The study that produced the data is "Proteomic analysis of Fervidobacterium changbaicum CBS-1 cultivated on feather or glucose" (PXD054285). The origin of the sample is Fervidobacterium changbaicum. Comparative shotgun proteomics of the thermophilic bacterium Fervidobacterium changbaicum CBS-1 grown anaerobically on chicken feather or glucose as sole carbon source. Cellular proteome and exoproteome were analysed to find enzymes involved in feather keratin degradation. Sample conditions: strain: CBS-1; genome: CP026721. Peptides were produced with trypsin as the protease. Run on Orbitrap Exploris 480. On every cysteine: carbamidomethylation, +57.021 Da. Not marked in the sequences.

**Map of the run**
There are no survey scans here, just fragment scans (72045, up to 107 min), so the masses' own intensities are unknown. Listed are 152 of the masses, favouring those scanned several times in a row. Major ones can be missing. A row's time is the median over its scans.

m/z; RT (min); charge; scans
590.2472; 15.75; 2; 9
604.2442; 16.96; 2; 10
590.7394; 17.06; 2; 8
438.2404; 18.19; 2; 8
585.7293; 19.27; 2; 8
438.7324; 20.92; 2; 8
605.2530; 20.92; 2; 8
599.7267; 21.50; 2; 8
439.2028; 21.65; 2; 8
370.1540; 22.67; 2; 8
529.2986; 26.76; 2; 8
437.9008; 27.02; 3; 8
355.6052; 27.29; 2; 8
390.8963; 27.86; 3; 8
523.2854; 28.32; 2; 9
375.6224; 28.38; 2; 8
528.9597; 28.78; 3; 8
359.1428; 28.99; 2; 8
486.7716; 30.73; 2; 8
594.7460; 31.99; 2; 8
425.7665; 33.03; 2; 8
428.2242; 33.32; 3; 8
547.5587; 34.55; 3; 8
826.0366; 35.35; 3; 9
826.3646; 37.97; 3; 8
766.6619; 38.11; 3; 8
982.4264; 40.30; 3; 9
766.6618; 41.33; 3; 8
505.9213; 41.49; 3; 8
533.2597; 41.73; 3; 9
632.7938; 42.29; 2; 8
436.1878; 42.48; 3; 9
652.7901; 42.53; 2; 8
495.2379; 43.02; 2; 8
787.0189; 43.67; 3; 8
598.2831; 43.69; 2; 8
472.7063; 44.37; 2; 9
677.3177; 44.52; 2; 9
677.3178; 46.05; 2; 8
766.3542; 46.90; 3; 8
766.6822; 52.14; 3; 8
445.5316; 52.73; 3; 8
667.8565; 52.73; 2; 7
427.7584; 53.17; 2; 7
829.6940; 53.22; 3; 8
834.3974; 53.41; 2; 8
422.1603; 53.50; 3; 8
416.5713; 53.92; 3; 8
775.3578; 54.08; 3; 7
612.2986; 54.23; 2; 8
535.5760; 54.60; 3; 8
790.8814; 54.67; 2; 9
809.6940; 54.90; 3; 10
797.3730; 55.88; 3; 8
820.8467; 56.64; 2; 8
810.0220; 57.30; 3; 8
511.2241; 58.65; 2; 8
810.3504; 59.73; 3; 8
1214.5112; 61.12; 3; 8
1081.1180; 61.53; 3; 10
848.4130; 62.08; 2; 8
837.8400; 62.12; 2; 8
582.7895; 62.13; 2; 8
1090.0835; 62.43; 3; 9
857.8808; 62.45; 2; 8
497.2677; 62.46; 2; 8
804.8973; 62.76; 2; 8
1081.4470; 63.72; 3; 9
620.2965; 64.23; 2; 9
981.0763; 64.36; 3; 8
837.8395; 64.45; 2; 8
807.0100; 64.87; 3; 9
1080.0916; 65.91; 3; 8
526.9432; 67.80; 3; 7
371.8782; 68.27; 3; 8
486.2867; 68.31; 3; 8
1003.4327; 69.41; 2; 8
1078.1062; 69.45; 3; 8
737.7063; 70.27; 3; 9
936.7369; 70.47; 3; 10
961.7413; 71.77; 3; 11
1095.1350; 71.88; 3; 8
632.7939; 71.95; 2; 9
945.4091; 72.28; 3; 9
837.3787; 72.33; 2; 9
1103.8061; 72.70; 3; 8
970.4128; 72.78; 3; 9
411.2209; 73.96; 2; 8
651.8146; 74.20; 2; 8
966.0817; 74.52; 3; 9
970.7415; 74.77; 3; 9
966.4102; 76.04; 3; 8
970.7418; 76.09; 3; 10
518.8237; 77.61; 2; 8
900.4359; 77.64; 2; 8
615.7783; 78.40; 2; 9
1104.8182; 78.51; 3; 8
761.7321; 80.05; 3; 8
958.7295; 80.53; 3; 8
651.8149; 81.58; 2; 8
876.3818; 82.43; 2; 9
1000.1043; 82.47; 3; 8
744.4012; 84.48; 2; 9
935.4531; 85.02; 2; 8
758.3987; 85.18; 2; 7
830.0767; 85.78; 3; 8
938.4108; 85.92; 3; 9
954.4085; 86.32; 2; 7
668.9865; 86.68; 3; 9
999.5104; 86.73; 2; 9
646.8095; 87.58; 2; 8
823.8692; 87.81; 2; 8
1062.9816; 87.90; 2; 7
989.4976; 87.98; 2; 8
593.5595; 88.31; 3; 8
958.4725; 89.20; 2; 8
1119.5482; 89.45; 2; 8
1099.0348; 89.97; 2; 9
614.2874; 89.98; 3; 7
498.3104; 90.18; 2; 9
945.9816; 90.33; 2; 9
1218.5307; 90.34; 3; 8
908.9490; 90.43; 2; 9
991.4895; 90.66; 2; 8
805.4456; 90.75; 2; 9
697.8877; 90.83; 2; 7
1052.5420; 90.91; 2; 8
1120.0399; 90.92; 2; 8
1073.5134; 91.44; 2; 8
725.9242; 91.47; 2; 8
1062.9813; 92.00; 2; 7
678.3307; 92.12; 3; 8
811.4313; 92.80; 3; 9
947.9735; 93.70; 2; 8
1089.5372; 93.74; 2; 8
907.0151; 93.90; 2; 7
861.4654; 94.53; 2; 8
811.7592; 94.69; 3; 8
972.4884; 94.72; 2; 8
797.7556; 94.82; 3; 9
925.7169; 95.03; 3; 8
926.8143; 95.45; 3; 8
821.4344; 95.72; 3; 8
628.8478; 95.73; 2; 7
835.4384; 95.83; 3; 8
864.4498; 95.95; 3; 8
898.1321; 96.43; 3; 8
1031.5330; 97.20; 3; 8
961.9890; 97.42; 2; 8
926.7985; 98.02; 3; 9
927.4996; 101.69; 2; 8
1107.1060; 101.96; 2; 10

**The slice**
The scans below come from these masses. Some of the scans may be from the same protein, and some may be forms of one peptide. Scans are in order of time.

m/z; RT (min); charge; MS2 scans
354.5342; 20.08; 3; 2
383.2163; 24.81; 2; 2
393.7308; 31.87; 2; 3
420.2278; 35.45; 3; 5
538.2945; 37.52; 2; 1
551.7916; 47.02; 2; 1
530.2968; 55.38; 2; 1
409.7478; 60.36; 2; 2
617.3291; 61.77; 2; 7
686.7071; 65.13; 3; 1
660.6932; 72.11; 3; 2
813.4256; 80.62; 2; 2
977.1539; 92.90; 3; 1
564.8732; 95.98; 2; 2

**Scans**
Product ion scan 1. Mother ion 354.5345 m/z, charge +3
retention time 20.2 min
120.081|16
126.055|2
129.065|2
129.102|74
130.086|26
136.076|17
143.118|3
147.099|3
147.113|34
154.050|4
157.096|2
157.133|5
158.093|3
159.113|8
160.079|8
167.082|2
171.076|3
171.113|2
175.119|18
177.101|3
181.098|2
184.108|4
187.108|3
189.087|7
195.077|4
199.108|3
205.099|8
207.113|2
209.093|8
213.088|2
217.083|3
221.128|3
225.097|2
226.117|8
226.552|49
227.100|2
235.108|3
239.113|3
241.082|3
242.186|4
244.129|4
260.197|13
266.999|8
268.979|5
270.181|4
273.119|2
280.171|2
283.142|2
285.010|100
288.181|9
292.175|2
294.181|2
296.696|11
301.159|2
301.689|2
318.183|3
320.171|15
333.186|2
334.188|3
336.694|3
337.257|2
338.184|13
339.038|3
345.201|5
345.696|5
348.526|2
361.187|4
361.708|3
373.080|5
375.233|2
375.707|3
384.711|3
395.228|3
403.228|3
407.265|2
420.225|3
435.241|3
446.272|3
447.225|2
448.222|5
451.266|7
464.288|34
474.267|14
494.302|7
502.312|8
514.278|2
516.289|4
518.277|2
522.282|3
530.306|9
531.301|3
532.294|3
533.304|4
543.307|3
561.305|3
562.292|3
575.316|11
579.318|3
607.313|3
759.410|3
Peptide matches: {"RYPIHTFK": "confident"}
From: Hydroxyacid dehydrogenase (CBS1_01925, A0ABX5QQI4)
Assigned peaks: 147.113 y1 | 294.181 y2 | 395.228 y3 | 532.294 y4 | 320.171 b2 | 530.306 b4 | 334.188 b5 2+ | 384.711 b6 2+ | 129.102 y1-H2O | 130.086 y1-NH3 | 514.278 y4-H2O | 375.707 b6-H2O 2+ | 292.175 a2 | 502.312 a4 | 348.526 precursor-H2O 3+ | 531.301 precursor 2+ | 120.081 imm F | 136.076 imm Y

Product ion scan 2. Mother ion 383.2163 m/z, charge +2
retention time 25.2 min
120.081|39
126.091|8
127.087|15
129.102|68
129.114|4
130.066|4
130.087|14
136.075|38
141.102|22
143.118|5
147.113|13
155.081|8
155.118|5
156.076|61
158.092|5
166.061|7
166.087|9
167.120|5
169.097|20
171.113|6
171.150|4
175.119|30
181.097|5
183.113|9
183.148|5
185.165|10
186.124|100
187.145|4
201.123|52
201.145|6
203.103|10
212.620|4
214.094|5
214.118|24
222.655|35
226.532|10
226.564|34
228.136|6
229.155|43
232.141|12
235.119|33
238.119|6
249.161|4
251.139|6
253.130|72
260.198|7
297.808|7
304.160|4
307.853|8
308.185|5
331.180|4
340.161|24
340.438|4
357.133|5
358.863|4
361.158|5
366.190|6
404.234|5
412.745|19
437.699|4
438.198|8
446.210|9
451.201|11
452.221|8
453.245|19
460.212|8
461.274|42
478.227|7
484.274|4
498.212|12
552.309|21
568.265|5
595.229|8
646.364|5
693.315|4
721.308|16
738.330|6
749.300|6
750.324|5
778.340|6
Peptide matches: {"NVVISPH": "fairly confident"}
From: Hydroxyacid dehydrogenase (CBS1_01925, A0ABX5QQI4)
Assigned peaks: 156.076 y1 | 253.130 y2 | 340.161 y3 | 453.245 y4 | 552.309 y5 | 214.118 b2 | 235.119 y2-H2O | 186.124 a2

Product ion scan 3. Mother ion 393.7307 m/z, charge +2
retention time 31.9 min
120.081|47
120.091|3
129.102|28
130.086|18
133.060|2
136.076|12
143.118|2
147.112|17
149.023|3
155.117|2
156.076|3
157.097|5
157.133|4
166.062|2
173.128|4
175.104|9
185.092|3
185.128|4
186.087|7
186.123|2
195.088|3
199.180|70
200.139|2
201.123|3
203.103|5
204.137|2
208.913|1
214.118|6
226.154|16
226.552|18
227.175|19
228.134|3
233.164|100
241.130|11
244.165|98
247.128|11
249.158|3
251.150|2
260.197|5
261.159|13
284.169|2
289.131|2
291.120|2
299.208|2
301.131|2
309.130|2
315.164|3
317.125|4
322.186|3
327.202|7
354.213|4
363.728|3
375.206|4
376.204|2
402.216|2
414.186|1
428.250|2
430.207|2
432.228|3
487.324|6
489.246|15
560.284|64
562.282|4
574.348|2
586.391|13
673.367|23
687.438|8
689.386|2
Peptide matches: {"ILAGGMPK": "confident"}
From: Hydroxyacid dehydrogenase (CBS1_01925, A0ABX5QQI4)
Assigned peaks: 147.112 y1 | 244.165 y2 | 375.206 y3 | 432.228 y4 | 489.246 y5 | 560.284 y6 | 673.367 y7 | 227.175 b2 | 129.102 y1-H2O | 130.086 y1-NH3 | 226.154 y2-H2O | 199.180 a2 | 157.133 int. LA-CO | 185.128 int. LA | 186.087 int. AGG | 317.125 int. AGGM

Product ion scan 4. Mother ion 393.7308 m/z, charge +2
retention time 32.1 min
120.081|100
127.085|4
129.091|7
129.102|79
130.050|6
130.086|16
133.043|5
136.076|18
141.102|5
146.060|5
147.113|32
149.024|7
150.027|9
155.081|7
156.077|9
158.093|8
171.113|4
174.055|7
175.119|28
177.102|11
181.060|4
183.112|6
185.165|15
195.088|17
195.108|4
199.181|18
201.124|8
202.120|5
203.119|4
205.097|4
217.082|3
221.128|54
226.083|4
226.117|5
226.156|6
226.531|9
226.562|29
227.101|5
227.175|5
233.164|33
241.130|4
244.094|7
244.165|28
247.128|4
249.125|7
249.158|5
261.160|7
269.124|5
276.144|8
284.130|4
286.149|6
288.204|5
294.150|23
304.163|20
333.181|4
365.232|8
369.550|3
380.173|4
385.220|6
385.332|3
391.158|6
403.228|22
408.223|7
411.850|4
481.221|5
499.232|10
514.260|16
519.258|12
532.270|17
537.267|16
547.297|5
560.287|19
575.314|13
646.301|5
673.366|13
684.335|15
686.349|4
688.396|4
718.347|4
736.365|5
The same precursor as scan 3 and at about the same time. Recurring here: scan 3's b2, y1, y2, y6 and y7.
Peptide matches: {"ILAGGMPK": "fairly confident"}
From: Hydroxyacid dehydrogenase (CBS1_01925, A0ABX5QQI4)
Assigned peaks: 147.113 y1 | 244.165 y2 | 560.287 y6 | 673.366 y7 | 227.175 b2 | 129.102 y1-H2O | 130.086 y1-NH3 | 226.156 y2-H2O | 199.181 a2 | 385.220 precursor-NH3 2+

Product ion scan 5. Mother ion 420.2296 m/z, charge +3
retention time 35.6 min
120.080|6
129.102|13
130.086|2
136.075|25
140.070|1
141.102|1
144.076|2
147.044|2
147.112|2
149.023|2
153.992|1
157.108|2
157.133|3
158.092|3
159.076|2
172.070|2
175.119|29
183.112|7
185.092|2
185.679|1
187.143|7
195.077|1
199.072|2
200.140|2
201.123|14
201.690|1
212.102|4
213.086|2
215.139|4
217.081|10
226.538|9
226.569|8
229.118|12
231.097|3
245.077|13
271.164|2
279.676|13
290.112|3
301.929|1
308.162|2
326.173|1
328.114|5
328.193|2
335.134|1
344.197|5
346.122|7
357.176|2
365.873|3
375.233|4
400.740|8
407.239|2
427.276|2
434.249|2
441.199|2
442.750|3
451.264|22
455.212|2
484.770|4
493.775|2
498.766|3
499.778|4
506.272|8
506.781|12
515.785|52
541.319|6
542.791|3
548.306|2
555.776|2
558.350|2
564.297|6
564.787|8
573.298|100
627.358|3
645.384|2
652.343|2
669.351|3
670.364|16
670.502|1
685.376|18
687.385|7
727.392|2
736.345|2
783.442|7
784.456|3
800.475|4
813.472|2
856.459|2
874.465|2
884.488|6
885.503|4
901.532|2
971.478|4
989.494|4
Peptide matches: {"IDETIENLRR": "confident"}
From: Hydroxyacid dehydrogenase (CBS1_01925, A0ABX5QQI4)
Assigned peaks: 175.119 y1 | 558.350 y4 | 279.676 y4 2+ | 687.385 y5 | 344.197 y5 2+ | 800.475 y6 | 400.740 y6 2+ | 901.532 y7 | 451.264 y7 2+ | 515.785 y8 2+ | 573.298 y9 2+ | 229.118 b2 | 542.791 b9 2+ | 157.108 y1-H2O | 158.092 y1-NH3 | 427.276 y3-NH3 | 541.319 y4-NH3 | 271.164 y4-NH3 2+ | 670.364 y5-NH3 | 783.442 y6-NH3 | 884.488 y7-NH3 | 442.750 y7-NH3 2+ | 506.781 y8-H2O 2+ | 564.297 y9-H2O 2+ | 564.787 y9-NH3 2+ | 441.199 b4-H2O | 201.123 a2 | 187.143 int. TI-CO | 213.086 int. ET-H2O | 215.139 int. TI | 217.081 int. DE-CO | 231.097 int. ET | 245.077 int. DE | 328.114 int. DET-H2O | 346.122 int. DET | 357.176 int. IEN

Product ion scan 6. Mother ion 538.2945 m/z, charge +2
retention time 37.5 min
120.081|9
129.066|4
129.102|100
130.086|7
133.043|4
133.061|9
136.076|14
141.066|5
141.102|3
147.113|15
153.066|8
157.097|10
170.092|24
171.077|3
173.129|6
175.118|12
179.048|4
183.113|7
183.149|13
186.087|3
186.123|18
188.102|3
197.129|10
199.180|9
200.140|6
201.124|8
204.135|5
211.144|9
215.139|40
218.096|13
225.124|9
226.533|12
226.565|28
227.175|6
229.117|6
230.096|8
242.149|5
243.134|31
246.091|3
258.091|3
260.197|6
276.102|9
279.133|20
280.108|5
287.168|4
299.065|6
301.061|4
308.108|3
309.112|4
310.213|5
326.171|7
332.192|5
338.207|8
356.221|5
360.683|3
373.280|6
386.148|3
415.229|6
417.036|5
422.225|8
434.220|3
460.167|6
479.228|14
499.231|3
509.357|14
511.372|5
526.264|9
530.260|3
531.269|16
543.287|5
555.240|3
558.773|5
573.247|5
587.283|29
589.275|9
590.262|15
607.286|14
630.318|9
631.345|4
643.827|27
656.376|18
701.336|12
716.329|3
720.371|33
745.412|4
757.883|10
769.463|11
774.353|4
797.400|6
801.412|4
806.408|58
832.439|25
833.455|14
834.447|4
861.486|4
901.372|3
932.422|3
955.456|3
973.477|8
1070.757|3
Peptide matches: {"ELILQM(ox)QGK": "confident"}
From: Hydroxyacid dehydrogenase (CBS1_01925, A0ABX5QQI4)
Assigned peaks: 147.113 y1 | 204.135 y2 | 332.192 y3 | 479.228 y4 | 607.286 y5 | 720.371 y6 | 833.455 y7 | 243.134 b2 | 356.221 b3 | 129.102 y1-H2O | 130.086 y1-NH3 | 186.123 y2-H2O | 415.229 y4-CH4SO | 543.287 y5-CH4SO | 590.262 y5-NH3 | 656.376 y6-CH4SO | 225.124 b2-H2O | 338.207 b3-H2O | 215.139 a2

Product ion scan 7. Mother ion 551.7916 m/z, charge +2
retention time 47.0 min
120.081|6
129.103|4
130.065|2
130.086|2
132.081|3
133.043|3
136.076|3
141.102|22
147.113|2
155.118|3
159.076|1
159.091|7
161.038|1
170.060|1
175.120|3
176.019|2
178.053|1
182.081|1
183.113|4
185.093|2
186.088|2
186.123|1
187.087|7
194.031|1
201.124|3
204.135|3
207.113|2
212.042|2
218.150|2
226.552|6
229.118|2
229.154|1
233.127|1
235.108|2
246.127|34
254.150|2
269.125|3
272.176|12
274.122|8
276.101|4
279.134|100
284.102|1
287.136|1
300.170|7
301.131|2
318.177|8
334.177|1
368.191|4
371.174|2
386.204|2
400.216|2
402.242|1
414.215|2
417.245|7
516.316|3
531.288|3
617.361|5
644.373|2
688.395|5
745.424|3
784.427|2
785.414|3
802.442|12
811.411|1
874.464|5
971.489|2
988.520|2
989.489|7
Compared with scan 5, the neutral mass is about 156.10 Da lighter. Recurring here: that scan's b2 and y1. Moved by the same mass: that scan's y4 to 402.242 (y3 here), y5 to 531.288 (y4 here), y6 to 644.373 (y5 here), y7 to 745.424 (y6 here).
Peptide matches: {"IDETIENLR": "fairly confident"}
From: Hydroxyacid dehydrogenase (CBS1_01925, A0ABX5QQI4)
Assigned peaks: 175.120 y1 | 402.242 y3 | 531.288 y4 | 644.373 y5 | 745.424 y6 | 874.464 y7 | 989.489 y8 | 229.118 b2 | 971.489 y8-H2O | 201.124 a2

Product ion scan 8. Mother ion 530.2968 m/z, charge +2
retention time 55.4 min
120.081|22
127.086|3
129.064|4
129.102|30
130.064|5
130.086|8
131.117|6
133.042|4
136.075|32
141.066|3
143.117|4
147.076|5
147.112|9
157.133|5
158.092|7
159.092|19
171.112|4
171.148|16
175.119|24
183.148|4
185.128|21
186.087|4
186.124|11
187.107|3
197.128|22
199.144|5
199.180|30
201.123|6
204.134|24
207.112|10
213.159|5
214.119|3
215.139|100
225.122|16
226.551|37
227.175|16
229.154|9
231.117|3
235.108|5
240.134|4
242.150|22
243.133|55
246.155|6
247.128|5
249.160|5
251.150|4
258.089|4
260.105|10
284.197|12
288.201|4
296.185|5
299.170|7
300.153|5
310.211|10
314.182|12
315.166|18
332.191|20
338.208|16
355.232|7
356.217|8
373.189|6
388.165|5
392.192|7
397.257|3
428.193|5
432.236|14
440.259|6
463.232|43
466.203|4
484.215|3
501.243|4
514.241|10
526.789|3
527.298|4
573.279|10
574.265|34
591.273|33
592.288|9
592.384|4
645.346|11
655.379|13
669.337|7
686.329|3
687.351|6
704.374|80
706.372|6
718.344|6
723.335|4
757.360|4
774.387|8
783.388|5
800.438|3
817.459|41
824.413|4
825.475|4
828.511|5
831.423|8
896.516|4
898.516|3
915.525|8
Compared with scan 6, the neutral mass is about 16.00 Da lighter. Shared peaks include scan 6's b2, b3, y1, y2 and y3. Shifted by that mass: scan 6's y4 to 463.232, y6 to 704.374, y7 to 817.459.
Peptide matches: {"ELILQMQGK": "confident"}
From: Hydroxyacid dehydrogenase (CBS1_01925, A0ABX5QQI4)
Assigned peaks: 147.112 y1 | 204.134 y2 | 332.191 y3 | 463.232 y4 | 704.374 y6 | 817.459 y7 | 243.133 b2 | 356.217 b3 | 129.102 y1-H2O | 130.086 y1-NH3 | 187.107 y2-NH3 | 314.182 y3-H2O | 315.166 y3-NH3 | 574.265 y5-NH3 | 687.351 y6-NH3 | 800.438 y7-NH3 | 225.122 b2-H2O | 338.208 b3-H2O | 215.139 a2 | 355.232 int. ILQ | 373.189 int. LQM | 388.165 int. QMQ
Likely also present: KGVVDGVIGAVPPHLK/3 at m/z 529.32, with 186.124 b2 | 397.257 y3 | 655.379 b7 | 825.475 b9 | 896.516 b10

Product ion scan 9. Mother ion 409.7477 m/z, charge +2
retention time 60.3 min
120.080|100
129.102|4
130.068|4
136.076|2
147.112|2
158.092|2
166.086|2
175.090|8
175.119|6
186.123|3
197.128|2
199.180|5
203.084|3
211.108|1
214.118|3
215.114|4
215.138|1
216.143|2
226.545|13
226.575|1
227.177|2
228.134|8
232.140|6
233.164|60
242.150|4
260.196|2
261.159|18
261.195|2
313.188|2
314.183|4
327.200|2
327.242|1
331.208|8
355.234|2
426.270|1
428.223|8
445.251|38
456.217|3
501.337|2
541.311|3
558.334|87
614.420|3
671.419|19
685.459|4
Peptide matches: {"FLINVGR": "confident"}
From: Hydroxyacid dehydrogenase (CBS1_01925, A0ABX5QQI4)
Assigned peaks: 175.119 y1 | 232.140 y2 | 331.208 y3 | 445.251 y4 | 558.334 y5 | 671.419 y6 | 261.159 b2 | 158.092 y1-NH3 | 215.114 y2-NH3 | 314.183 y3-NH3 | 428.223 y4-NH3 | 541.311 y5-NH3 | 233.164 a2 | 186.123 int. NV-CO | 199.180 int. LI-CO | 214.118 int. NV | 227.177 int. LI | 228.134 int. IN | 327.200 int. INV | 120.080 imm F

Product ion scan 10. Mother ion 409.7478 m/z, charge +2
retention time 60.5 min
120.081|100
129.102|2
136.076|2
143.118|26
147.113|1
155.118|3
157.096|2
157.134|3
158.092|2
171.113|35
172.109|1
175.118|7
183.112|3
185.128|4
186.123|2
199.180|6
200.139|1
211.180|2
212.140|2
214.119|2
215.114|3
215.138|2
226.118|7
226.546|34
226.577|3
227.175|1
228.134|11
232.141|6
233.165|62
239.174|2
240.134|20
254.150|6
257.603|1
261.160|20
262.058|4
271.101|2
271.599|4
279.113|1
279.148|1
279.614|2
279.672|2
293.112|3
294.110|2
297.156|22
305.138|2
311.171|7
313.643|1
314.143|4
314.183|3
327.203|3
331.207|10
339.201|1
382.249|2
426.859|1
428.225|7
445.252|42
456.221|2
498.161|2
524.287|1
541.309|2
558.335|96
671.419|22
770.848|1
The same precursor as scan 9 and at about the same time. Recurring here: that scan's b2, y1, y2, y3, y4, y5 and y6.
Peptide matches: {"FLINVGR": "confident"}
From: Hydroxyacid dehydrogenase (CBS1_01925, A0ABX5QQI4)
Assigned peaks: 175.118 y1 | 232.141 y2 | 331.207 y3 | 445.252 y4 | 558.335 y5 | 279.672 y5 2+ | 671.419 y6 | 261.160 b2 | 158.092 y1-NH3 | 215.114 y2-NH3 | 314.183 y3-NH3 | 428.225 y4-NH3 | 541.309 y5-NH3 | 233.165 a2 | 129.102 int. VG-CO | 157.096 int. VG | 186.123 int. NV-CO | 199.180 int. LI-CO | 200.139 int. IN-CO | 214.119 int. NV | 227.175 int. LI | 228.134 int. IN | 327.203 int. INV | 120.081 imm F

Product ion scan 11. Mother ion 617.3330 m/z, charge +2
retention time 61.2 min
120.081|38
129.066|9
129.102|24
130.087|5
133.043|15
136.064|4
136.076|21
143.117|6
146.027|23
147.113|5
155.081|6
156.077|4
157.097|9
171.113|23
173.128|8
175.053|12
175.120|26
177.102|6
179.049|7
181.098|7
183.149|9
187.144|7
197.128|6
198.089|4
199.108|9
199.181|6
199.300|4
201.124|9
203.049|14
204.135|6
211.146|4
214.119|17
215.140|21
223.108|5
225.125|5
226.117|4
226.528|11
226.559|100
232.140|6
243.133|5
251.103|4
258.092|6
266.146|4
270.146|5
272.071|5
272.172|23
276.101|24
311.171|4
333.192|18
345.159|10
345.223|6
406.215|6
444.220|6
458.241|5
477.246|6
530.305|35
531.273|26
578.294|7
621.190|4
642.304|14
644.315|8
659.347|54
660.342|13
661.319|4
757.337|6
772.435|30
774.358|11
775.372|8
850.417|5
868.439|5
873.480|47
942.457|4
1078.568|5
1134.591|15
Peptide matches: {"VGGFTIEGQIGR": "confident"}
From: Hydroxyacid dehydrogenase (CBS1_01925, A0ABX5QQI4)
Assigned peaks: 175.120 y1 | 232.140 y2 | 345.223 y3 | 530.305 y5 | 659.347 y6 | 772.435 y7 | 873.480 y8 | 1134.591 y11 | 157.097 b2 | 214.119 b3 | 444.220 b5-H2O | 129.102 a2 | 120.081 imm F

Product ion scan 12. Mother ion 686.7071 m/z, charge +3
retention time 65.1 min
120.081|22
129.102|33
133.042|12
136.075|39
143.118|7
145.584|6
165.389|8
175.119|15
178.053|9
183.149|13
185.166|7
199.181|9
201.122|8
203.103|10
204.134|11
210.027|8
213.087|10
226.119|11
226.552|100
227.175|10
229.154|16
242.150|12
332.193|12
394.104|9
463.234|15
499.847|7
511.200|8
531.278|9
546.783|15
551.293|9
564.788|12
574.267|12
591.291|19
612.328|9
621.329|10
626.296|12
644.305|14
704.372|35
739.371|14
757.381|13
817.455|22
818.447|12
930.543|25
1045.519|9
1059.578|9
Compared with scan 8, this peptide measures about 998.52 Da heavier. Recurring here: scan 8's y2, y3, y4, y6 and y7.
Peptide matches: {"ETYHLINKELILQMQGK": "confident"}
From: Hydroxyacid dehydrogenase (CBS1_01925, A0ABX5QQI4)
Assigned peaks: 204.134 y2 | 332.193 y3 | 463.234 y4 | 591.291 y5 | 704.372 y6 | 817.455 y7 | 930.543 y8 | 1059.578 y9 | 644.305 b5 | 757.381 b6 | 564.788 b9 2+ | 621.329 b10 2+ | 129.102 y1-H2O | 574.267 y5-NH3 | 213.087 b2-H2O | 626.296 b5-H2O | 739.371 b6-H2O | 612.328 b10-H2O 2+ | 203.103 a2 | 199.181 int. LI-CO | 227.175 int. LI | 242.150 int. LQ | 136.075 imm Y

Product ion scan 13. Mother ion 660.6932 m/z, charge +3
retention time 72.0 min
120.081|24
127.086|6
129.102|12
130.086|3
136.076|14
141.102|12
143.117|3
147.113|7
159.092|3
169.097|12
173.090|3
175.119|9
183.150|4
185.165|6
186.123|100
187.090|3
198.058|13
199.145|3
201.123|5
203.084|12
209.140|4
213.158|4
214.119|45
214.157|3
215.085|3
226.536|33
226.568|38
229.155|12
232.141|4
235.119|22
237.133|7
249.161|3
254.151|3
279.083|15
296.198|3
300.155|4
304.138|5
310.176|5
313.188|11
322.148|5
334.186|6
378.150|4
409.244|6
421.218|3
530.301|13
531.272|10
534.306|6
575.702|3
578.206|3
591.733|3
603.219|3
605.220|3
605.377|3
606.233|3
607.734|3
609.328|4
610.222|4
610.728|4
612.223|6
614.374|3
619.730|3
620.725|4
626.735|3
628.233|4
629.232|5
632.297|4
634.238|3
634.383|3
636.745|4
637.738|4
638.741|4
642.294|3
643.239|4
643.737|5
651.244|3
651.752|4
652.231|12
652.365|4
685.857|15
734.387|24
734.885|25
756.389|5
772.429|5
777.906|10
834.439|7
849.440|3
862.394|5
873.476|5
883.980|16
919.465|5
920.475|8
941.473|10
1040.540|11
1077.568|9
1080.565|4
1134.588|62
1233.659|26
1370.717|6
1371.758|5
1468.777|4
Against scan 11, this peptide measures about 746.41 Da heavier. Shared peaks include scan 11's y1, y2, y5, y7, y8 and y11.
Peptide matches: {"NVVISPHVGGFTIEGQIGR": "confident"}
From: Hydroxyacid dehydrogenase (CBS1_01925, A0ABX5QQI4)
Assigned peaks: 175.119 y1 | 232.141 y2 | 530.301 y5 | 772.429 y7 | 873.476 y8 | 1077.568 y10 | 1134.588 y11 | 1233.659 y12 | 1370.717 y13 | 685.857 y13 2+ | 734.387 y14 2+ | 777.906 y15 2+ | 834.439 y16 2+ | 883.980 y17 2+ | 214.119 b2 | 313.188 b3 | 409.244 b4-NH3 | 652.365 b13-H2O 2+ | 186.123 a2 | 185.165 int. VI-CO | 199.145 int. VV | 201.123 int. IS | 209.140 int. HV-CO | 213.158 int. VI | 235.119 int. PH | 237.133 int. HV | 300.155 int. IEG | 304.138 int. SPH-H2O | 322.148 int. SPH | 334.186 int. PHV | 421.218 int. SPHV | 120.081 imm F | 734.885 y14 2+ M+1
Likely also present: M(ox)MVNAFAEVYK/2 at m/z 659.81, with 147.113 y1 | 279.083 b2 | 310.176 y2 | 378.150 b3 | 756.389 y6 | 941.473 y8 | 1040.540 y9

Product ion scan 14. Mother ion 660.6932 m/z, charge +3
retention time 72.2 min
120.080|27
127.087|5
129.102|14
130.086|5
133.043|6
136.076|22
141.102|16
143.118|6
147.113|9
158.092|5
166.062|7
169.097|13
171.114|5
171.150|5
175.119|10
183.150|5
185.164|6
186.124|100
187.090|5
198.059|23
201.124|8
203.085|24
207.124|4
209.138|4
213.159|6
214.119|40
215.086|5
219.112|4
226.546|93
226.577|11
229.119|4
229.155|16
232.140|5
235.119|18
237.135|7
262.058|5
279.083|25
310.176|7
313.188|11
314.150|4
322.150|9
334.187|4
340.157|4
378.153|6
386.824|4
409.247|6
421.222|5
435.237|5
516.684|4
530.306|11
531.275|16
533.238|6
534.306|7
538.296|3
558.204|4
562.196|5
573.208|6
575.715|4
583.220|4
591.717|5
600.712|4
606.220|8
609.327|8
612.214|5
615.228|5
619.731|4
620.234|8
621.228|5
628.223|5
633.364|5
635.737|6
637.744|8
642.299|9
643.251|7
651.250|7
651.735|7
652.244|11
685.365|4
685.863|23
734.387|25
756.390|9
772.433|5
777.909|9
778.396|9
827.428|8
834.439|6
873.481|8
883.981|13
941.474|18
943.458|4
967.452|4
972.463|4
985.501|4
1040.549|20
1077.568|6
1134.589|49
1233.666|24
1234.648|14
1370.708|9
The same precursor as scan 13 and at about the same time. Shared peaks include that scan's y11, y12, y13, y13 2+, y14 2+, y15 2+, y16 2+ and y17 2+.
Peptide matches: {"NVVISPHVGGFTIEGQIGR": "confident"}
From: Hydroxyacid dehydrogenase (CBS1_01925, A0ABX5QQI4)
Assigned peaks: 175.119 y1 | 232.140 y2 | 530.306 y5 | 772.433 y7 | 873.481 y8 | 1077.568 y10 | 1134.589 y11 | 1233.666 y12 | 1370.708 y13 | 685.863 y13 2+ | 734.387 y14 2+ | 777.909 y15 2+ | 834.439 y16 2+ | 883.981 y17 2+ | 214.119 b2 | 313.188 b3 | 158.092 y1-NH3 | 409.247 b4-NH3 | 186.124 a2 | 322.150 int. SPH | 334.187 int. PHV | 421.222 int. SPHV | 435.237 int. ISPH | 120.080 imm F
Likely also present: M(ox)MVNAFAEVYK/2 at m/z 659.81, with 147.113 y1 | 279.083 b2 | 310.176 y2 | 378.153 b3 | 609.327 y5 | 756.390 y6 | 827.428 y7 | 941.474 y8

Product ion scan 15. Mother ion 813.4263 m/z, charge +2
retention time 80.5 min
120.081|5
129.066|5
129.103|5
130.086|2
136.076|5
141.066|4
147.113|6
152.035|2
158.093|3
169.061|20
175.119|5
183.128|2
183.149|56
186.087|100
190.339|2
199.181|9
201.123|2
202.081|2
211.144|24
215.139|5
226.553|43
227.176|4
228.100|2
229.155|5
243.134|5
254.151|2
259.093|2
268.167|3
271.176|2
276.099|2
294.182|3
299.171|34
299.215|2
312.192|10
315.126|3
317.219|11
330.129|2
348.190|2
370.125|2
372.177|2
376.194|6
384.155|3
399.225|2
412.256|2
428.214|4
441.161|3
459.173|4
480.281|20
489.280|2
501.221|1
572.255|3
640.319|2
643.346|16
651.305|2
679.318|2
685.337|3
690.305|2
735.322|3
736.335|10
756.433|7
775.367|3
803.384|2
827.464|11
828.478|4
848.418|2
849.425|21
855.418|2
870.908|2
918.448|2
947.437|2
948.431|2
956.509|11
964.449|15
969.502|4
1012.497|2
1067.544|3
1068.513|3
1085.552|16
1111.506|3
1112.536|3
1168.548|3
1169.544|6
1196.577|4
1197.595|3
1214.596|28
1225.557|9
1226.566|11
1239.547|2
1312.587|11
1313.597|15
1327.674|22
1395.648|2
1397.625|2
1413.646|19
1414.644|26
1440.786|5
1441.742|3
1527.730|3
Peptide matches: {"GQIIEEEALYYGLK": "confident"}
From: Hydroxyacid dehydrogenase (CBS1_01925, A0ABX5QQI4)
Assigned peaks: 147.113 y1 | 317.219 y3 | 480.281 y4 | 643.346 y5 | 756.433 y6 | 827.464 y7 | 956.509 y8 | 1085.552 y9 | 1214.596 y10 | 1327.674 y11 | 186.087 b2 | 299.171 b3 | 412.256 b4 | 129.103 y1-H2O | 130.086 y1-NH3 | 1067.544 y9-H2O | 1196.577 y10-H2O | 169.061 b2-NH3 | 158.093 a2 | 271.176 a3 | 199.181 int. II-CO | 215.139 int. IE-CO | 227.176 int. II | 243.134 int. IE | 259.093 int. EE | 330.129 int. EEA | 348.190 int. ALY | 372.177 int. IEE | 384.155 int. YYG | 459.173 int. EEEA | 501.221 int. IEEE | 136.076 imm Y

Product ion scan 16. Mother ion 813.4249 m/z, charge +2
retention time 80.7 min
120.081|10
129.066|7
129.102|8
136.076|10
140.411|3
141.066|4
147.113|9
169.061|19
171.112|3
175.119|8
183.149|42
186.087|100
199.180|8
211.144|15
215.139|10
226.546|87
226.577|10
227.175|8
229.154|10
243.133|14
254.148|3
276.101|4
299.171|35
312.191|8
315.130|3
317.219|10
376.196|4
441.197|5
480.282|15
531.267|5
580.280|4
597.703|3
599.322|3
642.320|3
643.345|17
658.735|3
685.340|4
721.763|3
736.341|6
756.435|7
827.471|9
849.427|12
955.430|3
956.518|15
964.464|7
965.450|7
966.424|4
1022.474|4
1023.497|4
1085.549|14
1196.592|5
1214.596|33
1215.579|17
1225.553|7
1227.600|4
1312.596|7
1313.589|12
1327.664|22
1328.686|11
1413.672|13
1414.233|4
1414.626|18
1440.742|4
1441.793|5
Same precursor as scan 15 and at about the same time. Shared peaks include scan 15's y4, y5, y6, y7, y8, y9, y10 and y11.
Peptide matches: {"GQIIEEEALYYGLK": "confident"}
From: Hydroxyacid dehydrogenase (CBS1_01925, A0ABX5QQI4)
Assigned peaks: 147.113 y1 | 317.219 y3 | 480.282 y4 | 643.345 y5 | 756.435 y6 | 827.471 y7 | 956.518 y8 | 1085.549 y9 | 1214.596 y10 | 1327.664 y11 | 186.087 b2 | 299.171 b3 | 129.102 y1-H2O | 1196.592 y10-H2O | 169.061 b2-NH3 | 171.112 int. GL | 199.180 int. II-CO | 215.139 int. IE-CO | 227.175 int. II | 243.133 int. IE | 136.076 imm Y

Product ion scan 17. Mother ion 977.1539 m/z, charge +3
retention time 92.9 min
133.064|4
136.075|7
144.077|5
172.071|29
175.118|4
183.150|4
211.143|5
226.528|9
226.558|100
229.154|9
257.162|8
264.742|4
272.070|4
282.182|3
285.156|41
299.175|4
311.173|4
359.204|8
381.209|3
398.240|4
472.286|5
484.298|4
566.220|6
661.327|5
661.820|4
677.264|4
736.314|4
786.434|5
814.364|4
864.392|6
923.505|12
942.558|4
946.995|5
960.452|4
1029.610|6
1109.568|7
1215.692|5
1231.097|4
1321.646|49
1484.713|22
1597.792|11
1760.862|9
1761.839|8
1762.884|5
Peptide matches: {"NGILAGAAVDTWYLYPDADHSVQLPSR": "confident"}
From: Hydroxyacid dehydrogenase (CBS1_01925, A0ABX5QQI4)
Assigned peaks: 175.118 y1 | 359.204 y3 | 472.286 y4 | 923.505 y8 | 1109.568 y10 | 1321.646 y12 | 661.327 y12 2+ | 1484.713 y13 | 1597.792 y14 | 1760.862 y15 | 1231.097 y22 2+ | 172.071 b2 | 285.156 b3 | 398.240 b4 | 381.209 b4-NH3 | 144.077 a2 | 257.162 a3 | 183.150 int. LP-CO | 211.143 int. LP | 566.220 int. DTWY | 136.075 imm Y

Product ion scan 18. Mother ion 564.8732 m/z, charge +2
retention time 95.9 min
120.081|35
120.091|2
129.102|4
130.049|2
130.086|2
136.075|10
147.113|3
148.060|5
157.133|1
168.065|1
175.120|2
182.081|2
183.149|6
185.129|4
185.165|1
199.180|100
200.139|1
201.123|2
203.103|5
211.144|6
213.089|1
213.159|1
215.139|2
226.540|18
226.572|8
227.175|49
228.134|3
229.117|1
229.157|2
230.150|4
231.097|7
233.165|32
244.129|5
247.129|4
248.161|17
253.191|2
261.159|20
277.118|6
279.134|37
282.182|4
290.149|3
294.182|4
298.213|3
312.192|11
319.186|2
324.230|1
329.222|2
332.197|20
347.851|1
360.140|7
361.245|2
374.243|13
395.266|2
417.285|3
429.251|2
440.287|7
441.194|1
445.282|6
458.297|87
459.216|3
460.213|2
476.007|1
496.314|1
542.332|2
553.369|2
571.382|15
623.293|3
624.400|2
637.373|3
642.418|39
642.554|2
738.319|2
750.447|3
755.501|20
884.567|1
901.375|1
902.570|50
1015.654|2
Peptide matches: {"IIFIALPLTK": "confident"}
From: Hydroxyacid dehydrogenase (CBS1_01925, A0ABX5QQI4)
Assigned peaks: 147.113 y1 | 248.161 y2 | 361.245 y3 | 458.297 y4 | 571.382 y5 | 642.418 y6 | 755.501 y7 | 902.570 y8 | 1015.654 y9 | 227.175 b2 | 374.243 b3 | 129.102 y1-H2O | 130.086 y1-NH3 | 230.150 y2-H2O | 440.287 y4-H2O | 553.369 y5-H2O | 884.567 y8-H2O | 199.180 a2 | 157.133 int. IA-CO | 183.149 int. LP-CO | 185.129 int. IA | 211.144 int. LP | 215.139 int. LT | 233.165 int. IF-CO | 261.159 int. IF | 282.182 int. ALP | 294.182 int. PLT-H2O | 298.213 int. IAL | 312.192 int. PLT | 324.230 int. LPL | 332.197 int. FIA | 395.266 int. IALP | 445.282 int. IFIA | 120.081 imm F

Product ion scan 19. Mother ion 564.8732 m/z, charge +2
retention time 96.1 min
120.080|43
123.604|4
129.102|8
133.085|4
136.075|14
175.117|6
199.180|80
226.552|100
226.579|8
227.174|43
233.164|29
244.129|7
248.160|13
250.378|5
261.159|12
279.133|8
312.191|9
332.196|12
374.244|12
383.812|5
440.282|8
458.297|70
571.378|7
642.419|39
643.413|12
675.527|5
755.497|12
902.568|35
The same precursor as scan 18 and at about the same time. Recurring here: that scan's b2, b3, y2, y4, y5, y6, y7 and y8.
Peptide matches: {"IIFIALPLTK": "confident"}
From: Hydroxyacid dehydrogenase (CBS1_01925, A0ABX5QQI4)
Assigned peaks: 248.160 y2 | 458.297 y4 | 571.378 y5 | 642.419 y6 | 755.497 y7 | 902.568 y8 | 227.174 b2 | 374.244 b3 | 129.102 y1-H2O | 440.282 y4-H2O | 199.180 a2 | 233.164 int. IF-CO | 261.159 int. IF | 312.191 int. PLT | 332.196 int. FIA | 120.080 imm F

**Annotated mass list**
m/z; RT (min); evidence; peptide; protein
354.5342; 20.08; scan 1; RYPIHTFK; Hydroxyacid dehydrogenase (A0ABX5QQI4)
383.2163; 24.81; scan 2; NVVISPH; Hydroxyacid dehydrogenase (A0ABX5QQI4)
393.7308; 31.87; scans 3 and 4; ILAGGMPK; Hydroxyacid dehydrogenase (A0ABX5QQI4)
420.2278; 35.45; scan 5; IDETIENLRR; Hydroxyacid dehydrogenase (A0ABX5QQI4)
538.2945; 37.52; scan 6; ELILQM(ox)QGK; Hydroxyacid dehydrogenase (A0ABX5QQI4)
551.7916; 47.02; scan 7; IDETIENLR; Hydroxyacid dehydrogenase (A0ABX5QQI4)
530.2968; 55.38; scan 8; ELILQMQGK; Hydroxyacid dehydrogenase (A0ABX5QQI4)
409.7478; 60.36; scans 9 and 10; FLINVGR; Hydroxyacid dehydrogenase (A0ABX5QQI4)
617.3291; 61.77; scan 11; VGGFTIEGQIGR; Hydroxyacid dehydrogenase (A0ABX5QQI4)
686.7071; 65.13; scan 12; ETYHLINKELILQMQGK; Hydroxyacid dehydrogenase (A0ABX5QQI4)
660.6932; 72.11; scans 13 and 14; NVVISPHVGGFTIEGQIGR; Hydroxyacid dehydrogenase (A0ABX5QQI4)
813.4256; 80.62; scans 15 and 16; GQIIEEEALYYGLK; Hydroxyacid dehydrogenase (A0ABX5QQI4)
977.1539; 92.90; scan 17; NGILAGAAVDTWYLYPDADHSVQLPSR; Hydroxyacid dehydrogenase (A0ABX5QQI4)
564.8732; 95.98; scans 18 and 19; IIFIALPLTK; Hydroxyacid dehydrogenase (A0ABX5QQI4)

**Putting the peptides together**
- Scans 1, 2, 3, 4, 5, 6, 7, 8, 9, 10, 11, 12, 13, 14, 15, 16, 17, 18 and 19: 13 peptides of Hydroxyacid dehydrogenase (CBS1_01925, A0ABX5QQI4). These scans cover residues 199-317 of its 326 residues.